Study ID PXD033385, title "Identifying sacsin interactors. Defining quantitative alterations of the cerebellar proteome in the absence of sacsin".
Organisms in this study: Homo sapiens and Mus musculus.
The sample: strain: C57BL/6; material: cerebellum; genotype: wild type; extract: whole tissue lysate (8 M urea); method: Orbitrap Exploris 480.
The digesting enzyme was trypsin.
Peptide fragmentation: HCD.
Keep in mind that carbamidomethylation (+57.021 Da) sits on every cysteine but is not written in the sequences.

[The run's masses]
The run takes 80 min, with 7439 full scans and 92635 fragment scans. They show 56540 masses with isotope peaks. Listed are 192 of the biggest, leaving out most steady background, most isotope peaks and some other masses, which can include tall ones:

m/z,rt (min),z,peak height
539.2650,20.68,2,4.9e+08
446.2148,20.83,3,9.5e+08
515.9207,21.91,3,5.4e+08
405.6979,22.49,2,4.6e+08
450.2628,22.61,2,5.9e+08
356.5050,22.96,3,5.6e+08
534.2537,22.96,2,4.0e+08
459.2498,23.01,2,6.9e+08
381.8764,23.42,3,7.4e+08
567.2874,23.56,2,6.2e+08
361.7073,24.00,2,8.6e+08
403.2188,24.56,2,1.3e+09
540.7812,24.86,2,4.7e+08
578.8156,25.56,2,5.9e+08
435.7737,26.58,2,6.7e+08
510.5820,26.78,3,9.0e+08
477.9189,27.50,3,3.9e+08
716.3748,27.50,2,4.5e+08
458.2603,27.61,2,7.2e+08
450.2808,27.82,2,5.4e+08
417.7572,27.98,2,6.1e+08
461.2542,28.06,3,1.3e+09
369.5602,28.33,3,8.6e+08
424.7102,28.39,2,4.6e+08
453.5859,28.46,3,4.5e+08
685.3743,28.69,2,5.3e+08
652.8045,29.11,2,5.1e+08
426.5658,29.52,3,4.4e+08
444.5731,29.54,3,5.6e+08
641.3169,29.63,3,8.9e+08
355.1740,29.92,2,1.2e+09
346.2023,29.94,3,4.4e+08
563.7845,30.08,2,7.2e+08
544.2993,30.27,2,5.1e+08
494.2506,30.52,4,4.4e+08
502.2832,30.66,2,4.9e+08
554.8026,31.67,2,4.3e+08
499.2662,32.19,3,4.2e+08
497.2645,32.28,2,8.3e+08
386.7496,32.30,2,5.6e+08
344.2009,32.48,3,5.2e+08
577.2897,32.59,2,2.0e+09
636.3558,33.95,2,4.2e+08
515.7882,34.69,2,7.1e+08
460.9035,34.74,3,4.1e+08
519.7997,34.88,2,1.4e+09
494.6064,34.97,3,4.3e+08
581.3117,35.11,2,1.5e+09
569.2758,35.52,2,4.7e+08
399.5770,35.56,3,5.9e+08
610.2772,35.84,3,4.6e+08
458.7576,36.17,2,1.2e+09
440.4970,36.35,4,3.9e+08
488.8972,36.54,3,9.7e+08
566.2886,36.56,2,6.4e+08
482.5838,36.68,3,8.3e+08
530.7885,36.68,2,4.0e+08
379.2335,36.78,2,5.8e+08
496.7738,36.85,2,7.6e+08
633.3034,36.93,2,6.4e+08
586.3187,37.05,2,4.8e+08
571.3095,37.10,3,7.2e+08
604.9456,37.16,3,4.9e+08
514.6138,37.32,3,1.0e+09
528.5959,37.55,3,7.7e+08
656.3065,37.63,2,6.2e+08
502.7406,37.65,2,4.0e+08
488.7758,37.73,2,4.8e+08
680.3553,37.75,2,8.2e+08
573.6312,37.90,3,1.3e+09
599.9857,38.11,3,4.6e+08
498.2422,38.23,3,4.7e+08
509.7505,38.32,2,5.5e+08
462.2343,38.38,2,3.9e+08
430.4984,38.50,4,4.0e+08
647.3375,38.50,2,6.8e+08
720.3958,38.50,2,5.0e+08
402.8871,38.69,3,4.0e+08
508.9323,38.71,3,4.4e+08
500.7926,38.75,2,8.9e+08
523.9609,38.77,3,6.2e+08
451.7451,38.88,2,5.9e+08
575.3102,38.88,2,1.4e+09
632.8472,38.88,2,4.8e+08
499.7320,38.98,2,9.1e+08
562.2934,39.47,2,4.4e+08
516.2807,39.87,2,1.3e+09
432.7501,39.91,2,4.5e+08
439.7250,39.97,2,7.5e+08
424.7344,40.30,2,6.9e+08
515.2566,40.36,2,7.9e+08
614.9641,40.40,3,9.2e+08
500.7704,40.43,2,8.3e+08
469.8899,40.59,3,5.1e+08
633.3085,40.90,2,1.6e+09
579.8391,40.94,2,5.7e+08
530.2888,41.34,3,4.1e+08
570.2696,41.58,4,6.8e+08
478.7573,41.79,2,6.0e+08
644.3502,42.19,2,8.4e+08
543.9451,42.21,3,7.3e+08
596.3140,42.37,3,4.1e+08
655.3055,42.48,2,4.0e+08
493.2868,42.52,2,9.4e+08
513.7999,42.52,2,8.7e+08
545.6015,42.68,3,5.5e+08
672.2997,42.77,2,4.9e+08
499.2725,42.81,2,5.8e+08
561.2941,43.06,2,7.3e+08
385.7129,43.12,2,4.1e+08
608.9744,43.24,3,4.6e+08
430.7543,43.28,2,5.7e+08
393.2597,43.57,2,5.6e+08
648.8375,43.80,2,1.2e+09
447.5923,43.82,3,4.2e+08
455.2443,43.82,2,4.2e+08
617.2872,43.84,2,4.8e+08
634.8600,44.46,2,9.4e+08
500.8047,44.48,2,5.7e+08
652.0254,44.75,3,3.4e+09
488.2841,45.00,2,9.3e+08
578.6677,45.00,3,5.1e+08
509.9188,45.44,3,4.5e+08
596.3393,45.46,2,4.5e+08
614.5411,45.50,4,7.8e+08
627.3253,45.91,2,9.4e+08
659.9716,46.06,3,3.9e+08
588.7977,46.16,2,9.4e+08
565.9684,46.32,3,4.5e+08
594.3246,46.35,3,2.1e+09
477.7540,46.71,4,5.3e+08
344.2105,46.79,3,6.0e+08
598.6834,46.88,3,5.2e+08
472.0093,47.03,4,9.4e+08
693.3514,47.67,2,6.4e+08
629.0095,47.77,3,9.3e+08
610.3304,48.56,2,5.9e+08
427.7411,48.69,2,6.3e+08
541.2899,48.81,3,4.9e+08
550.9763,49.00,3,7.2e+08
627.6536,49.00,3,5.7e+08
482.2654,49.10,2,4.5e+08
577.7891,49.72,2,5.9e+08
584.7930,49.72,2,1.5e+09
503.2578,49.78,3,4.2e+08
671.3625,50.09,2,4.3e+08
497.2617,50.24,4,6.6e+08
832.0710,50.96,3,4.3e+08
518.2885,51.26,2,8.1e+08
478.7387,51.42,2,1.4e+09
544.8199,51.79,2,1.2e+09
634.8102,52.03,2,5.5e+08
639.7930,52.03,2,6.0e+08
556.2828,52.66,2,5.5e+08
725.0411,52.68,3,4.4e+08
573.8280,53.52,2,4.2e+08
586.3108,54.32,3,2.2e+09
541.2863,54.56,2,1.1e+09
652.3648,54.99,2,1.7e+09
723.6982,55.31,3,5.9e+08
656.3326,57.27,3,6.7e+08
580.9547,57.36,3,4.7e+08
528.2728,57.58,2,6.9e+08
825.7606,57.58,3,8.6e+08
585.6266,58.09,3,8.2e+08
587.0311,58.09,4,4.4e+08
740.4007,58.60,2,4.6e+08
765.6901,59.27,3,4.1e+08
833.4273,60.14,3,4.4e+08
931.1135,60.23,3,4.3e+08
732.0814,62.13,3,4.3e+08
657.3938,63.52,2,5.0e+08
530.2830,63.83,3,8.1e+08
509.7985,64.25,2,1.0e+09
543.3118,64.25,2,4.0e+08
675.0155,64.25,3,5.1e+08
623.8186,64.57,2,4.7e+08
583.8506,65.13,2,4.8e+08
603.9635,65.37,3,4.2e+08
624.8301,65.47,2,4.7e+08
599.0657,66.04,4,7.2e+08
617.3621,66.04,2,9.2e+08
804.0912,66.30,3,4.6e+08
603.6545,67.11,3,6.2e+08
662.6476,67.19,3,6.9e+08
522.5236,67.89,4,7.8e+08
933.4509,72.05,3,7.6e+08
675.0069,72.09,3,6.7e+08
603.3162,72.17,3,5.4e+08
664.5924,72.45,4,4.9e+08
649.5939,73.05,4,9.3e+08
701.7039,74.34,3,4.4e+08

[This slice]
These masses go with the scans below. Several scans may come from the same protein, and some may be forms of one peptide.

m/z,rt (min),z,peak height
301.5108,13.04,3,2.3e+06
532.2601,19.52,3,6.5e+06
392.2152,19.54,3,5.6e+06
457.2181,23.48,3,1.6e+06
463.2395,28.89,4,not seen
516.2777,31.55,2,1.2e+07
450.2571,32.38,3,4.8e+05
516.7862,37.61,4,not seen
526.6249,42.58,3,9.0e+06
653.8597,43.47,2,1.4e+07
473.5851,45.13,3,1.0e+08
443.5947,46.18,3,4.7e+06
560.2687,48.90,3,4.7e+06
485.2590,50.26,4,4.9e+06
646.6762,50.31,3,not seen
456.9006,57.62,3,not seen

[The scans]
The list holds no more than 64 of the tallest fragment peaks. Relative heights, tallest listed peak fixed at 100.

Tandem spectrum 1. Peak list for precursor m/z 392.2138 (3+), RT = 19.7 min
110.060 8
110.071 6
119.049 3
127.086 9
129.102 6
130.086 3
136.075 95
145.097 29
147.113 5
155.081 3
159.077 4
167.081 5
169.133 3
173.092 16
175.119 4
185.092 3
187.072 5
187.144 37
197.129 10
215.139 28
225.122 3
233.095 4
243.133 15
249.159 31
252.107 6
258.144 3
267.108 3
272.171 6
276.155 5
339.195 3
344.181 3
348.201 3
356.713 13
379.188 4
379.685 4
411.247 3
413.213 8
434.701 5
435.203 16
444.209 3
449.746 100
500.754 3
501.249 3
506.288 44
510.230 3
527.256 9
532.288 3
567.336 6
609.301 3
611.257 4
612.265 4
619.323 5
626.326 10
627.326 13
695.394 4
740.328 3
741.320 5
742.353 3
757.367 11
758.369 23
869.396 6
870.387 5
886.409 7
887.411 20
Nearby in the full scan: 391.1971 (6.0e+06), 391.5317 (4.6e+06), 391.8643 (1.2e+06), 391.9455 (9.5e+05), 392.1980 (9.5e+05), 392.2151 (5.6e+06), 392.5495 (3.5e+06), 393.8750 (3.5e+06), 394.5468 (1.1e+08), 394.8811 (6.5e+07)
Peptide matches: {"YLGEQGVRPR": "secure, 98%"}
Matched peaks:
136.08: Y immonium
159.08: internal GE-28
175.12: y1
187.07: internal GE
249.16: a2
272.17: y2
348.20: y6-17^2
356.71: y6^2
411.25: y3-17
449.75: y8^2
506.29: y9^2
567.34: y5-17
695.39: y6-17
Probable co-eluting peptide: ATLEMVNHEK, charge 3, m/z 391.20; its peaks: y1 147.11, b2 173.09, y2 276.16, y3 413.21, y4 527.26, y5 626.33, y6 757.37, y7 886.41

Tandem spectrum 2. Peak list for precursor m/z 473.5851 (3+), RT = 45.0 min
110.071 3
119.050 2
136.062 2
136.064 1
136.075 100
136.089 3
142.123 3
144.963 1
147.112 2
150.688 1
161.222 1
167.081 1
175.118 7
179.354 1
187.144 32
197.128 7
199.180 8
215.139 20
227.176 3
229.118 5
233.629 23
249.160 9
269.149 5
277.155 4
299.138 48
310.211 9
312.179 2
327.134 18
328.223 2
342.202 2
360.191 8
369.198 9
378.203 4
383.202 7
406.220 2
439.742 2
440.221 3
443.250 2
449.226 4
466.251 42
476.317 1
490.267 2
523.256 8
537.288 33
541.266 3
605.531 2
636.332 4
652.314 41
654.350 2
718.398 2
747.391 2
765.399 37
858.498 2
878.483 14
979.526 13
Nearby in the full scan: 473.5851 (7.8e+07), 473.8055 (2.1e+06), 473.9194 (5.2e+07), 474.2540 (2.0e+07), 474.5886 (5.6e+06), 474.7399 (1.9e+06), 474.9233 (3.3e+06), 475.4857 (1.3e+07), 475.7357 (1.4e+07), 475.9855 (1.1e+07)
Peptide matches: {"YYITIIDAPGHR": "secure, 99%"}
Matched peaks:
110.07: H immonium
136.08: Y immonium
175.12: y1
187.14: internal IT-28
197.13: internal IT-18
199.18: internal II-28
215.14: internal IT
227.18: internal II
229.12: internal ID
233.63: y4^2
249.16: internal YI-28
269.15: y5^2
277.16: internal YI
299.14: a2
310.21: internal ITI-18
312.18: y2
327.13: b2
328.22: internal ITI
342.20: internal IID
360.19: internal YIT-18
369.20: y3
378.20: internal YIT
383.20: y7^2
439.74: y8^2
440.22: b3
443.25: internal TIID
449.23: y4-17
466.25: y4
490.27: y9^2
523.26: b4-18
537.29: y5
541.27: b4
636.33: b5-18
652.31: y6
654.35: b5
747.39: y7-18
765.40: y7
878.48: y8
979.53: y9

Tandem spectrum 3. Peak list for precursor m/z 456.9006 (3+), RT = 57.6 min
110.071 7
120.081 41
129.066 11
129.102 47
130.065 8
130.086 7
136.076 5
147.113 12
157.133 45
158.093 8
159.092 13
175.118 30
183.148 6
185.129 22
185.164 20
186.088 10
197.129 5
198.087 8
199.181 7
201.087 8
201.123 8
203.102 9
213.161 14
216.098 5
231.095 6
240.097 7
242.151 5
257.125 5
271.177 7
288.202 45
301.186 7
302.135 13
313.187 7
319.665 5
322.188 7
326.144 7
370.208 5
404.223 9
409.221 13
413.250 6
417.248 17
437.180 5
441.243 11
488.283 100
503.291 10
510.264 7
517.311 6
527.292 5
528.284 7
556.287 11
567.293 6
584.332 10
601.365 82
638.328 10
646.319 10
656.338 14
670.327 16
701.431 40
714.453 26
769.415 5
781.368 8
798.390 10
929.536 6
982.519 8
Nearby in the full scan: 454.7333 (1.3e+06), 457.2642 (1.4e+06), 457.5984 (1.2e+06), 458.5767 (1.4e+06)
Peptide matches: {"GVTEAIQNFSFR": "secure, 99%"}
Matched peaks:
120.08: F immonium
129.10: a2
158.09: y1-17
175.12: y1
302.14: internal TEA
322.19: y2
409.22: y3
556.29: y4
656.34: y11^2
670.33: y5
781.37: y6-17
798.39: y6
982.52: y8
Probable co-eluting peptide: ALQGASQIIAEIR, charge 3, m/z 457.26; its peaks: b2 185.13, y2 288.20, b3 313.19, b4 370.21, y3 417.25, b5 441.24, y4 488.28, y5 601.37, y6 714.45, b8 769.42, y8 929.54

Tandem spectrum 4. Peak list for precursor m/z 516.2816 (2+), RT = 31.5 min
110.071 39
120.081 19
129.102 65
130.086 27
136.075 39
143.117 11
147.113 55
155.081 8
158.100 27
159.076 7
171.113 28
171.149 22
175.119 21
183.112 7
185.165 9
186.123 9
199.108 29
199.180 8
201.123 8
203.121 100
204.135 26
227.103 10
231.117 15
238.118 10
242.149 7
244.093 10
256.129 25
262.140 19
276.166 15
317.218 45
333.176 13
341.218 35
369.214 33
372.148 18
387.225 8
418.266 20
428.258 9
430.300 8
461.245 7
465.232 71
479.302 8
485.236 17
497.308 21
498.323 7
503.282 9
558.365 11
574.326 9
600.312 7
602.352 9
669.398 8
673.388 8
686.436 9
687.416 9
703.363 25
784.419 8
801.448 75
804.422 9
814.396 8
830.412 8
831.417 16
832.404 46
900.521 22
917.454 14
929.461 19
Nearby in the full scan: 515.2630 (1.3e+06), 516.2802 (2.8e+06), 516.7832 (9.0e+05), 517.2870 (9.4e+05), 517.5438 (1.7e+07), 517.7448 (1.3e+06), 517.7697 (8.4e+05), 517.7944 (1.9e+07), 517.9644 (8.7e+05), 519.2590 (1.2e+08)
Peptide matches: {"MVDQQLLGK": "secure, 99%"}
Matched peaks:
129.10: y1-18
130.09: y1-17
147.11: y1
186.12: y2-18
203.12: a2
204.14: y2
231.12: b2
317.22: y3
430.30: y4
485.24: internal DQQL
558.37: y5
669.40: y6-17
784.42: y7-17
801.45: y7
900.52: y8

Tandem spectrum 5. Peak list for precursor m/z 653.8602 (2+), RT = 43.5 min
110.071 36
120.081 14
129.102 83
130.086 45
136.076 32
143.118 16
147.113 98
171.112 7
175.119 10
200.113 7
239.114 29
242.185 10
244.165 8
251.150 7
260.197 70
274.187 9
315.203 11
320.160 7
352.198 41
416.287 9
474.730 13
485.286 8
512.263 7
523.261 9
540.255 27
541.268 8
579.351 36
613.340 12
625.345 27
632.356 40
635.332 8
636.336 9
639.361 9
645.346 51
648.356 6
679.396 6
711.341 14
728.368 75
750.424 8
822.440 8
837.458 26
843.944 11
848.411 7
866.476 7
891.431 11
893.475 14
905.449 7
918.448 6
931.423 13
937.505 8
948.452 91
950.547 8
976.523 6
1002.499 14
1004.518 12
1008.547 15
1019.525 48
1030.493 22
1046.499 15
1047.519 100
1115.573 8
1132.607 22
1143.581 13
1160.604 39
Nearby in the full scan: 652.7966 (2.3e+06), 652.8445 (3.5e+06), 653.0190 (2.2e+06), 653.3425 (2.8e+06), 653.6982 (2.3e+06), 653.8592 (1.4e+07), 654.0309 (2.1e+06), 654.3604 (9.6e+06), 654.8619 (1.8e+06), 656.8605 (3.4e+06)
Peptide matches: {"(+43.01)-RTIAQDYGVLK": "favoured, 75%", "another sequence or form": "outside chance, 25%"}
Matched peaks:
129.10: y1-18
130.09: y1-17
136.08: Y immonium
147.11: y1
200.11: b1
242.19: y2-18
260.20: y2
320.16: internal YGV
416.29: y4
474.73: b8^2
485.29: b4
579.35: y5
613.34: b5
645.35: p-17^2
711.34: b6-17
728.37: b6
822.44: y7
891.43: b7
893.48: y8
931.42: b8-17
948.45: b8
1019.53: a9
1030.49: b9-17
1047.52: b9
1132.61: a10
1143.58: b10-17
1160.60: b10

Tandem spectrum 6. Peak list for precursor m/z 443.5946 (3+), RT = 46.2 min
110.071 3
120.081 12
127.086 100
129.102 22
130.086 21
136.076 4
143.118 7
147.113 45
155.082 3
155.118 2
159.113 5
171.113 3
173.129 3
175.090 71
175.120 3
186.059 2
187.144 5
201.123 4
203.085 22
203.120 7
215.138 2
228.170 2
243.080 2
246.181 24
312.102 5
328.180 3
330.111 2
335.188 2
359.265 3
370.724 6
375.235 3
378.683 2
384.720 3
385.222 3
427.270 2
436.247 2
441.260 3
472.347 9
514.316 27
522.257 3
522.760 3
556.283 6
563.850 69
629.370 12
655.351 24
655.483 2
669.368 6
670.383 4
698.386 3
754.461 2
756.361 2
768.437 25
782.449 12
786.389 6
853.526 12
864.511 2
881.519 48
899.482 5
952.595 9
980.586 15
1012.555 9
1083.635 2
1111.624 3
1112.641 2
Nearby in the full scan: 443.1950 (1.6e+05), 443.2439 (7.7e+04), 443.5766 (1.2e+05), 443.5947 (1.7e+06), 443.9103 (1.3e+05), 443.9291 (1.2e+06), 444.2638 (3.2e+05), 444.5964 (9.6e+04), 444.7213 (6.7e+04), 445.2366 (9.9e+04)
Peptide matches: {"AMVGRLNDLLVK": "secure, 99%"}
Matched peaks:
129.10: y1-18
130.09: y1-17
147.11: y1
175.09: a2
203.09: b2
228.17: y2-18
246.18: y2
359.27: y3
472.35: y4
514.32: y9^2
563.85: y10^2
629.37: y11^2
952.60: y8-18

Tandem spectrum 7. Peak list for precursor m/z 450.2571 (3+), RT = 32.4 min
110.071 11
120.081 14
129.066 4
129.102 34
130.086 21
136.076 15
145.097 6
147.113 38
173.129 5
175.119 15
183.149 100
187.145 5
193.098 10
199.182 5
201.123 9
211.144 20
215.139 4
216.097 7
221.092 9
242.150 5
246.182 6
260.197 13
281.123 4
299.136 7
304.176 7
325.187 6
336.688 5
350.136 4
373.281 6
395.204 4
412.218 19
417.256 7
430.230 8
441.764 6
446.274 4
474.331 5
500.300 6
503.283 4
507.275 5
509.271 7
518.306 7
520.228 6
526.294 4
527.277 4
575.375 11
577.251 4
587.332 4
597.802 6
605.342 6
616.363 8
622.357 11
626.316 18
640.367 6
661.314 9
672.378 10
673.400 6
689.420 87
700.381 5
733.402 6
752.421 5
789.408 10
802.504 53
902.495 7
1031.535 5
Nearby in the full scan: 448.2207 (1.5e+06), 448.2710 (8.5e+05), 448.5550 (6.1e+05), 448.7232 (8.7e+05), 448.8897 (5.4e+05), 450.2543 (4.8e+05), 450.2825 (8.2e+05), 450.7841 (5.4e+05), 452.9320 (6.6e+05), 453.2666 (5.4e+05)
Peptide matches: {"RFLTSQLQEVK": "secure, 99%"}
Matched peaks:
120.08: F immonium
129.10: y1-18
130.09: y1-17
147.11: y1
246.18: y2
304.18: b2
417.26: b3
500.30: b4-18
503.28: y4
518.31: b4
587.33: b5-18
605.34: b5
616.36: y5
733.40: b6

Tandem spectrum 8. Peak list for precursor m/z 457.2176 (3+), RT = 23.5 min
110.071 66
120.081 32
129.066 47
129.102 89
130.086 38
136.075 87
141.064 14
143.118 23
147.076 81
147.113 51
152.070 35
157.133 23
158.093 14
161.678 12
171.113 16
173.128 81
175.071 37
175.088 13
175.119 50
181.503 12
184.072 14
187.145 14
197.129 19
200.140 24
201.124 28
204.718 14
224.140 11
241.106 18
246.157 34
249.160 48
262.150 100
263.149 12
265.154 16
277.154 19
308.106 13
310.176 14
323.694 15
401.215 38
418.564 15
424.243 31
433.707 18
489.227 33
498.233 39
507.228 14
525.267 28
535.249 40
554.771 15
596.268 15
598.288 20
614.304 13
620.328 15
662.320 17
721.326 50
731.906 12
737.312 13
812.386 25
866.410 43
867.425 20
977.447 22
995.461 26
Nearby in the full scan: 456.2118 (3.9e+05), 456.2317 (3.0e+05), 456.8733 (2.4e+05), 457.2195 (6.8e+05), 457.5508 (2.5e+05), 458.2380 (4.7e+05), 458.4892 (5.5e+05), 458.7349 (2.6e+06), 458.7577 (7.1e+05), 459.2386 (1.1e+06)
Peptide matches: {"SSSLEGFHSQYK": "secure, 99%"}
Matched peaks:
110.07: H immonium
120.08: F immonium
129.10: y1-18
130.09: y1-17
136.08: Y immonium
147.08: a2
147.11: y1
175.07: b2
310.18: y2
433.71: y7^2
489.23: y8-18^2
498.23: y8^2
525.27: y4
554.77: y9^2
598.29: y10^2
662.32: y5
866.41: y7
977.45: y8-18
995.46: y8

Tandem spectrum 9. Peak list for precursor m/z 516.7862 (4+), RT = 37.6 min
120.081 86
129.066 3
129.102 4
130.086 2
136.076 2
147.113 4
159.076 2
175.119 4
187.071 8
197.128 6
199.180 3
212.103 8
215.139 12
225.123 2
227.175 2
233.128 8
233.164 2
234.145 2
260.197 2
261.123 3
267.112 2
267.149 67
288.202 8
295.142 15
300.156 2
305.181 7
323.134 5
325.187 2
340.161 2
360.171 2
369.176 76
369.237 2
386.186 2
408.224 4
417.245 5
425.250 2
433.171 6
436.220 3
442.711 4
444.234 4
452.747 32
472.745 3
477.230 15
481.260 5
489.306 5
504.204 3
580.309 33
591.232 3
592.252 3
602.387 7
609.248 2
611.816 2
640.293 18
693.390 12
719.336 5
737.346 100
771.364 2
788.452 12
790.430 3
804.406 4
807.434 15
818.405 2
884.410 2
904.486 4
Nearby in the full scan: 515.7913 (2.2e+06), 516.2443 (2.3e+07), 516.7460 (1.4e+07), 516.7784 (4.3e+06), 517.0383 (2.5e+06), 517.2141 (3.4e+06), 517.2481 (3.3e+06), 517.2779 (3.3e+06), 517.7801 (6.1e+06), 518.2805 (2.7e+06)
Peptide matches: no reliable match

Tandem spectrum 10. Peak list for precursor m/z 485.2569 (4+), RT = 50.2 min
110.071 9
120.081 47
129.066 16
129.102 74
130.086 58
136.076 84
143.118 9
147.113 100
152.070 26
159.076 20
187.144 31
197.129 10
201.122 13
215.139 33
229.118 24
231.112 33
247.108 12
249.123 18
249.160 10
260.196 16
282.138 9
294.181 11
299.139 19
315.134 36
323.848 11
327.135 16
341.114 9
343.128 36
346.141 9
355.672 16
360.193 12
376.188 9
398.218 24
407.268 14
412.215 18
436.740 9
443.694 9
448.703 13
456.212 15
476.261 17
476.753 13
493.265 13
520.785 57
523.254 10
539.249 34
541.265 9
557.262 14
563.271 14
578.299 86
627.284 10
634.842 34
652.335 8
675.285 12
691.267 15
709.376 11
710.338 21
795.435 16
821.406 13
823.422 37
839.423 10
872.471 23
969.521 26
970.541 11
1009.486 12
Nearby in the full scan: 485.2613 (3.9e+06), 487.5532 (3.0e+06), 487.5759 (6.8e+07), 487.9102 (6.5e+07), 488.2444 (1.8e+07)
Peptide matches: unknown

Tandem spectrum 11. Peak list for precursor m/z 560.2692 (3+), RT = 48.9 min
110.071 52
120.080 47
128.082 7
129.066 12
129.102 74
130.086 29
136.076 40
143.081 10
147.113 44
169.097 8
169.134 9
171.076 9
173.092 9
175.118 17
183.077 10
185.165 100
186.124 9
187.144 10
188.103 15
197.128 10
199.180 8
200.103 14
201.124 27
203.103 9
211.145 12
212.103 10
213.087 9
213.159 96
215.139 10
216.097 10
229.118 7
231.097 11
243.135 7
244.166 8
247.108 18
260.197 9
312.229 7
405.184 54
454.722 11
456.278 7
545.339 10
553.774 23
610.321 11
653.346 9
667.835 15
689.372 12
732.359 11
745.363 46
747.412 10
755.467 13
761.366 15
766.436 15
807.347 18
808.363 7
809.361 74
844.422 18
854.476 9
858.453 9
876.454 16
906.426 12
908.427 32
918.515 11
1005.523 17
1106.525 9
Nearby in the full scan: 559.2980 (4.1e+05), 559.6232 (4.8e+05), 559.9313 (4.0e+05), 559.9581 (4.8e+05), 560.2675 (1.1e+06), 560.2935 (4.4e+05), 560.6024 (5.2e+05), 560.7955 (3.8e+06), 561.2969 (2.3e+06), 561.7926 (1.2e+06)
Peptide matches: {"NTEDLTEEW(+15.99)LREK": "probable, 90%"}
Matched peaks:
129.10: y1-18
130.09: y1-17
147.11: y1
188.10: a2
216.10: b2
545.34: y4
553.77: y8^2
610.32: y9^2
667.84: y10^2
732.36: y11^2
747.41: y5
858.45: y6-18
876.45: y6

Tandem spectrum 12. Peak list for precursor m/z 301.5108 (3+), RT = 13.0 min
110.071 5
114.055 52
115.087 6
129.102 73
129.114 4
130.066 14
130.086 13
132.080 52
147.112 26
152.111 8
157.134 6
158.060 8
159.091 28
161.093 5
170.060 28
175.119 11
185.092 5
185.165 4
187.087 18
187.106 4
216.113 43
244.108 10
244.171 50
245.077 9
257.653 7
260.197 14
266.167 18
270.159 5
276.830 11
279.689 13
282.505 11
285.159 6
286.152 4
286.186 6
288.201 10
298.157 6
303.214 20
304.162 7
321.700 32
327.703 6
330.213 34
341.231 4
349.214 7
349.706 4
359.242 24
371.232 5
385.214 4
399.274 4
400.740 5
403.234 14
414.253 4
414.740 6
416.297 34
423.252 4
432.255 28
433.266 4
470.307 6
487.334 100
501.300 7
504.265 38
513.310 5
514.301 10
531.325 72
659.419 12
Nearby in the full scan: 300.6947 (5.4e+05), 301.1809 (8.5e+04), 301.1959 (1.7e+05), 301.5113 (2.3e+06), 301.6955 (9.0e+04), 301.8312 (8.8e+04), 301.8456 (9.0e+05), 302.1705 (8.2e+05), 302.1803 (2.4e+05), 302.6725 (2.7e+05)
Peptide matches: {"GWKVERK": "secure, 99%"}
Matched peaks:
129.10: y1-18
129.11: R immonium
130.09: y1-17
147.11: y1
152.11: y2^2
159.09: W immonium
216.11: a2
244.11: b2
257.65: y4-17^2
266.17: y4^2
282.51: y6^3
286.19: y2-17
303.21: y2
321.70: y5-17^2
330.21: y5^2
414.25: internal WKV
414.74: y6-17^2
423.25: y6^2
432.26: y3
513.31: y4-18
514.30: y4-17
531.33: y4
659.42: y5

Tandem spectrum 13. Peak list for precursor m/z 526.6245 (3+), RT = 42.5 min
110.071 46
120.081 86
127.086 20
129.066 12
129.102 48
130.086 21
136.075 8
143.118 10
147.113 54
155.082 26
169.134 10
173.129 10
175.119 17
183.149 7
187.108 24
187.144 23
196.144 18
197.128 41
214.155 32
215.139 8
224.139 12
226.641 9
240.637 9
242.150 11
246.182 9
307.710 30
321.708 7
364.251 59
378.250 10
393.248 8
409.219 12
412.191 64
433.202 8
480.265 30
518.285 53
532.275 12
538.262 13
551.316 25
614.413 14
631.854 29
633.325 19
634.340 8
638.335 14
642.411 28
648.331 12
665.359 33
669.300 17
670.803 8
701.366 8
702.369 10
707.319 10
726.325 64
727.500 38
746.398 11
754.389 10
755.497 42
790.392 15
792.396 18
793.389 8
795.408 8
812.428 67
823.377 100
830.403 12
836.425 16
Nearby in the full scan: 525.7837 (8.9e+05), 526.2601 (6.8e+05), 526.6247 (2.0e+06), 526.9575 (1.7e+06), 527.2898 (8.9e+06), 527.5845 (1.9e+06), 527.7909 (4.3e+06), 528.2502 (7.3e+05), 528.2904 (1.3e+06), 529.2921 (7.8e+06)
Peptide matches: {"FKRPIIPGMEFSR": "secure, 99%"}
Matched peaks:
120.08: F immonium
175.12: y1
321.71: b5^2
378.25: b6^2
409.22: y3
412.19: y7^2
538.26: y4
614.41: a5
642.41: b5
669.30: y5
702.37: b12^2
726.33: y6
727.50: a6
755.50: b6
823.38: y7
Probable co-eluting peptide: QIFNGTFVK, charge 2, m/z 527.29; its peaks: y1 147.11, b2 242.15, y2 246.18, y3 393.25, y5 551.32, y6 665.36, y7 812.43

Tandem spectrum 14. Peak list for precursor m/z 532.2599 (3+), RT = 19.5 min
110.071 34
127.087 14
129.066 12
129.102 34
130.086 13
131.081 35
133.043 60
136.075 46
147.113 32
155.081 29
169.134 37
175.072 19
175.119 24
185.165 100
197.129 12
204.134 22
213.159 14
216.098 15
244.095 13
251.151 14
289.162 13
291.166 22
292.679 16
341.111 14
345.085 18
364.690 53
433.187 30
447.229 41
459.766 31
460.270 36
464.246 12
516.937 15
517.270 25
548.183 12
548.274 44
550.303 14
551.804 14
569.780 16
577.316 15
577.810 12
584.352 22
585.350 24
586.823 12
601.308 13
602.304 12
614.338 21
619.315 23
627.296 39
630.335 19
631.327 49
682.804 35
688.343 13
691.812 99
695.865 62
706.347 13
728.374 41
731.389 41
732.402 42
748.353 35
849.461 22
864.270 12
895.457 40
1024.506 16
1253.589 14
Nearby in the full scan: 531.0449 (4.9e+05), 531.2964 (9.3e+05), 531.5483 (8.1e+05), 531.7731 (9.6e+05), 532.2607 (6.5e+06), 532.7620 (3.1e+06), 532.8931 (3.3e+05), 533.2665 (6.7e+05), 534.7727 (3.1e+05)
Peptide matches: {"VIEDNEYTAREGAK": "secure, 99%"}
Matched peaks:
129.10: y1-18
130.09: y1-17
136.08: Y immonium
147.11: y1
185.17: a2
213.16: b2
569.78: y10^2
627.30: y11^2
682.80: y12-18^2
691.81: y12^2
732.40: y7
748.35: y13^2
895.46: y8
1024.51: y9
1253.59: y11

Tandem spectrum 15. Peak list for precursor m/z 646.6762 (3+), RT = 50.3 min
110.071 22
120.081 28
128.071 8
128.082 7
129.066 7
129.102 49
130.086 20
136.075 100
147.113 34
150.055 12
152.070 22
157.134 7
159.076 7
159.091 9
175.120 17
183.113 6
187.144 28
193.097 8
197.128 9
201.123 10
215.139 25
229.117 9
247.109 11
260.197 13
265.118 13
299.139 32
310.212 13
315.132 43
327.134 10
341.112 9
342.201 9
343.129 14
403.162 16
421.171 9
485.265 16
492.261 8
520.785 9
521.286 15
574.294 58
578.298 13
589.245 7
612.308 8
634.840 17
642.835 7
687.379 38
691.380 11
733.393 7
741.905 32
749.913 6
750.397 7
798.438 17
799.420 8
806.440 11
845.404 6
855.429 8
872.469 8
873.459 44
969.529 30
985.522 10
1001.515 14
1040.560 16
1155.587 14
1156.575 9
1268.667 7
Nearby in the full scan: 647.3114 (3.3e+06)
Peptide matches: unknown

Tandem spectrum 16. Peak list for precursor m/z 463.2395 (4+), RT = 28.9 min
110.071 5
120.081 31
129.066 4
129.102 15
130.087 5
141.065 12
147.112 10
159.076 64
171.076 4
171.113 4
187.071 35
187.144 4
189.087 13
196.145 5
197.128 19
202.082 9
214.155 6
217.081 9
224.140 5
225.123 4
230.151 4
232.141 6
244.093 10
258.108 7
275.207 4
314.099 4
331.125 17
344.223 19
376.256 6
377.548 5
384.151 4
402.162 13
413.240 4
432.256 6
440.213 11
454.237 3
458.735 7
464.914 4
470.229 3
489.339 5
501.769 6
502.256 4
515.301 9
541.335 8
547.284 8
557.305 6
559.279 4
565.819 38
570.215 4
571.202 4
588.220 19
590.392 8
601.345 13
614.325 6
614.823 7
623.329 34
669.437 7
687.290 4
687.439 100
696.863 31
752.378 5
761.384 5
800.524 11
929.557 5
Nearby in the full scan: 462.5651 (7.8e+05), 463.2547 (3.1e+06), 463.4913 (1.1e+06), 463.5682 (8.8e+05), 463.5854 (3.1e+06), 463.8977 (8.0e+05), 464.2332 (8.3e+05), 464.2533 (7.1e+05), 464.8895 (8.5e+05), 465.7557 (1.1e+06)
Peptide matches: {"QLSEFDTEREQLRAK": "probable, 90%"}
Matched peaks:
120.08: F immonium
129.10: y1-18
130.09: y1-17
147.11: y1
214.16: a2
224.14: b2-18
225.12: b2-17
377.55: y9^3
440.21: b4-18
458.74: p-18^4
464.91: y11^3
515.30: y8^2
557.31: y9-17^2
565.82: y9^2
614.33: y10-18^2
614.82: y10-17^2
623.33: y10^2
696.86: y11^2
752.38: y12-18^2
761.38: y12^2
Probable co-eluting peptide: DAASNEIPTLTKK, charge 3, m/z 463.25; its peaks: b2 187.07, b3 258.11, y2 275.21, y3 376.26, y4 489.34, y6 687.44, y7 800.52

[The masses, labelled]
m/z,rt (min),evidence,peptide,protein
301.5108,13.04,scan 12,GWKVERK,Eef1a2
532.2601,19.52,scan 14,VIEDNEYTAREGAK,Lyn (or a close relative)
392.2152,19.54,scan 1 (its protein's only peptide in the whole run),YLGEQGVRPR,Phospho1 (rests on one peptide)
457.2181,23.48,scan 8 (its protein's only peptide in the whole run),SSSLEGFHSQYK,Gab1 (rests on one peptide)
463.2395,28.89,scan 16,QLSEFDTEREQLRAK,Cttnbp2
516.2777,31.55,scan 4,MVDQQLLGK,P2rx7
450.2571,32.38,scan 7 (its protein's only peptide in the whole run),RFLTSQLQEVK,Golga1 (rests on one peptide)
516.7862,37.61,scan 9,not assigned,-
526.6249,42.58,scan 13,FKRPIIPGMEFSR,S1pr1
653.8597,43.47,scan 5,(+43.01)-RTIAQDYGVLK (uncertain),"Prdx1, if the peptide is right"
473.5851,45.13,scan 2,YYITIIDAPGHR,Eef1a2
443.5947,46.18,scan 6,AMVGRLNDLLVK,Trap1
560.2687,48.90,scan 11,NTEDLTEEW(+15.99)LREK,Gmfb
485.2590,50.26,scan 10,not assigned,-
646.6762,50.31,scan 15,not assigned,-
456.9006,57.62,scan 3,GVTEAIQNFSFR,Clasp2

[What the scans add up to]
- Scans 2 and 12: 2 peptides of Elongation factor 1-alpha 2 (Eef1a2, P62631). These scans cover residues 85-96 and 213-219 of its 463 residues.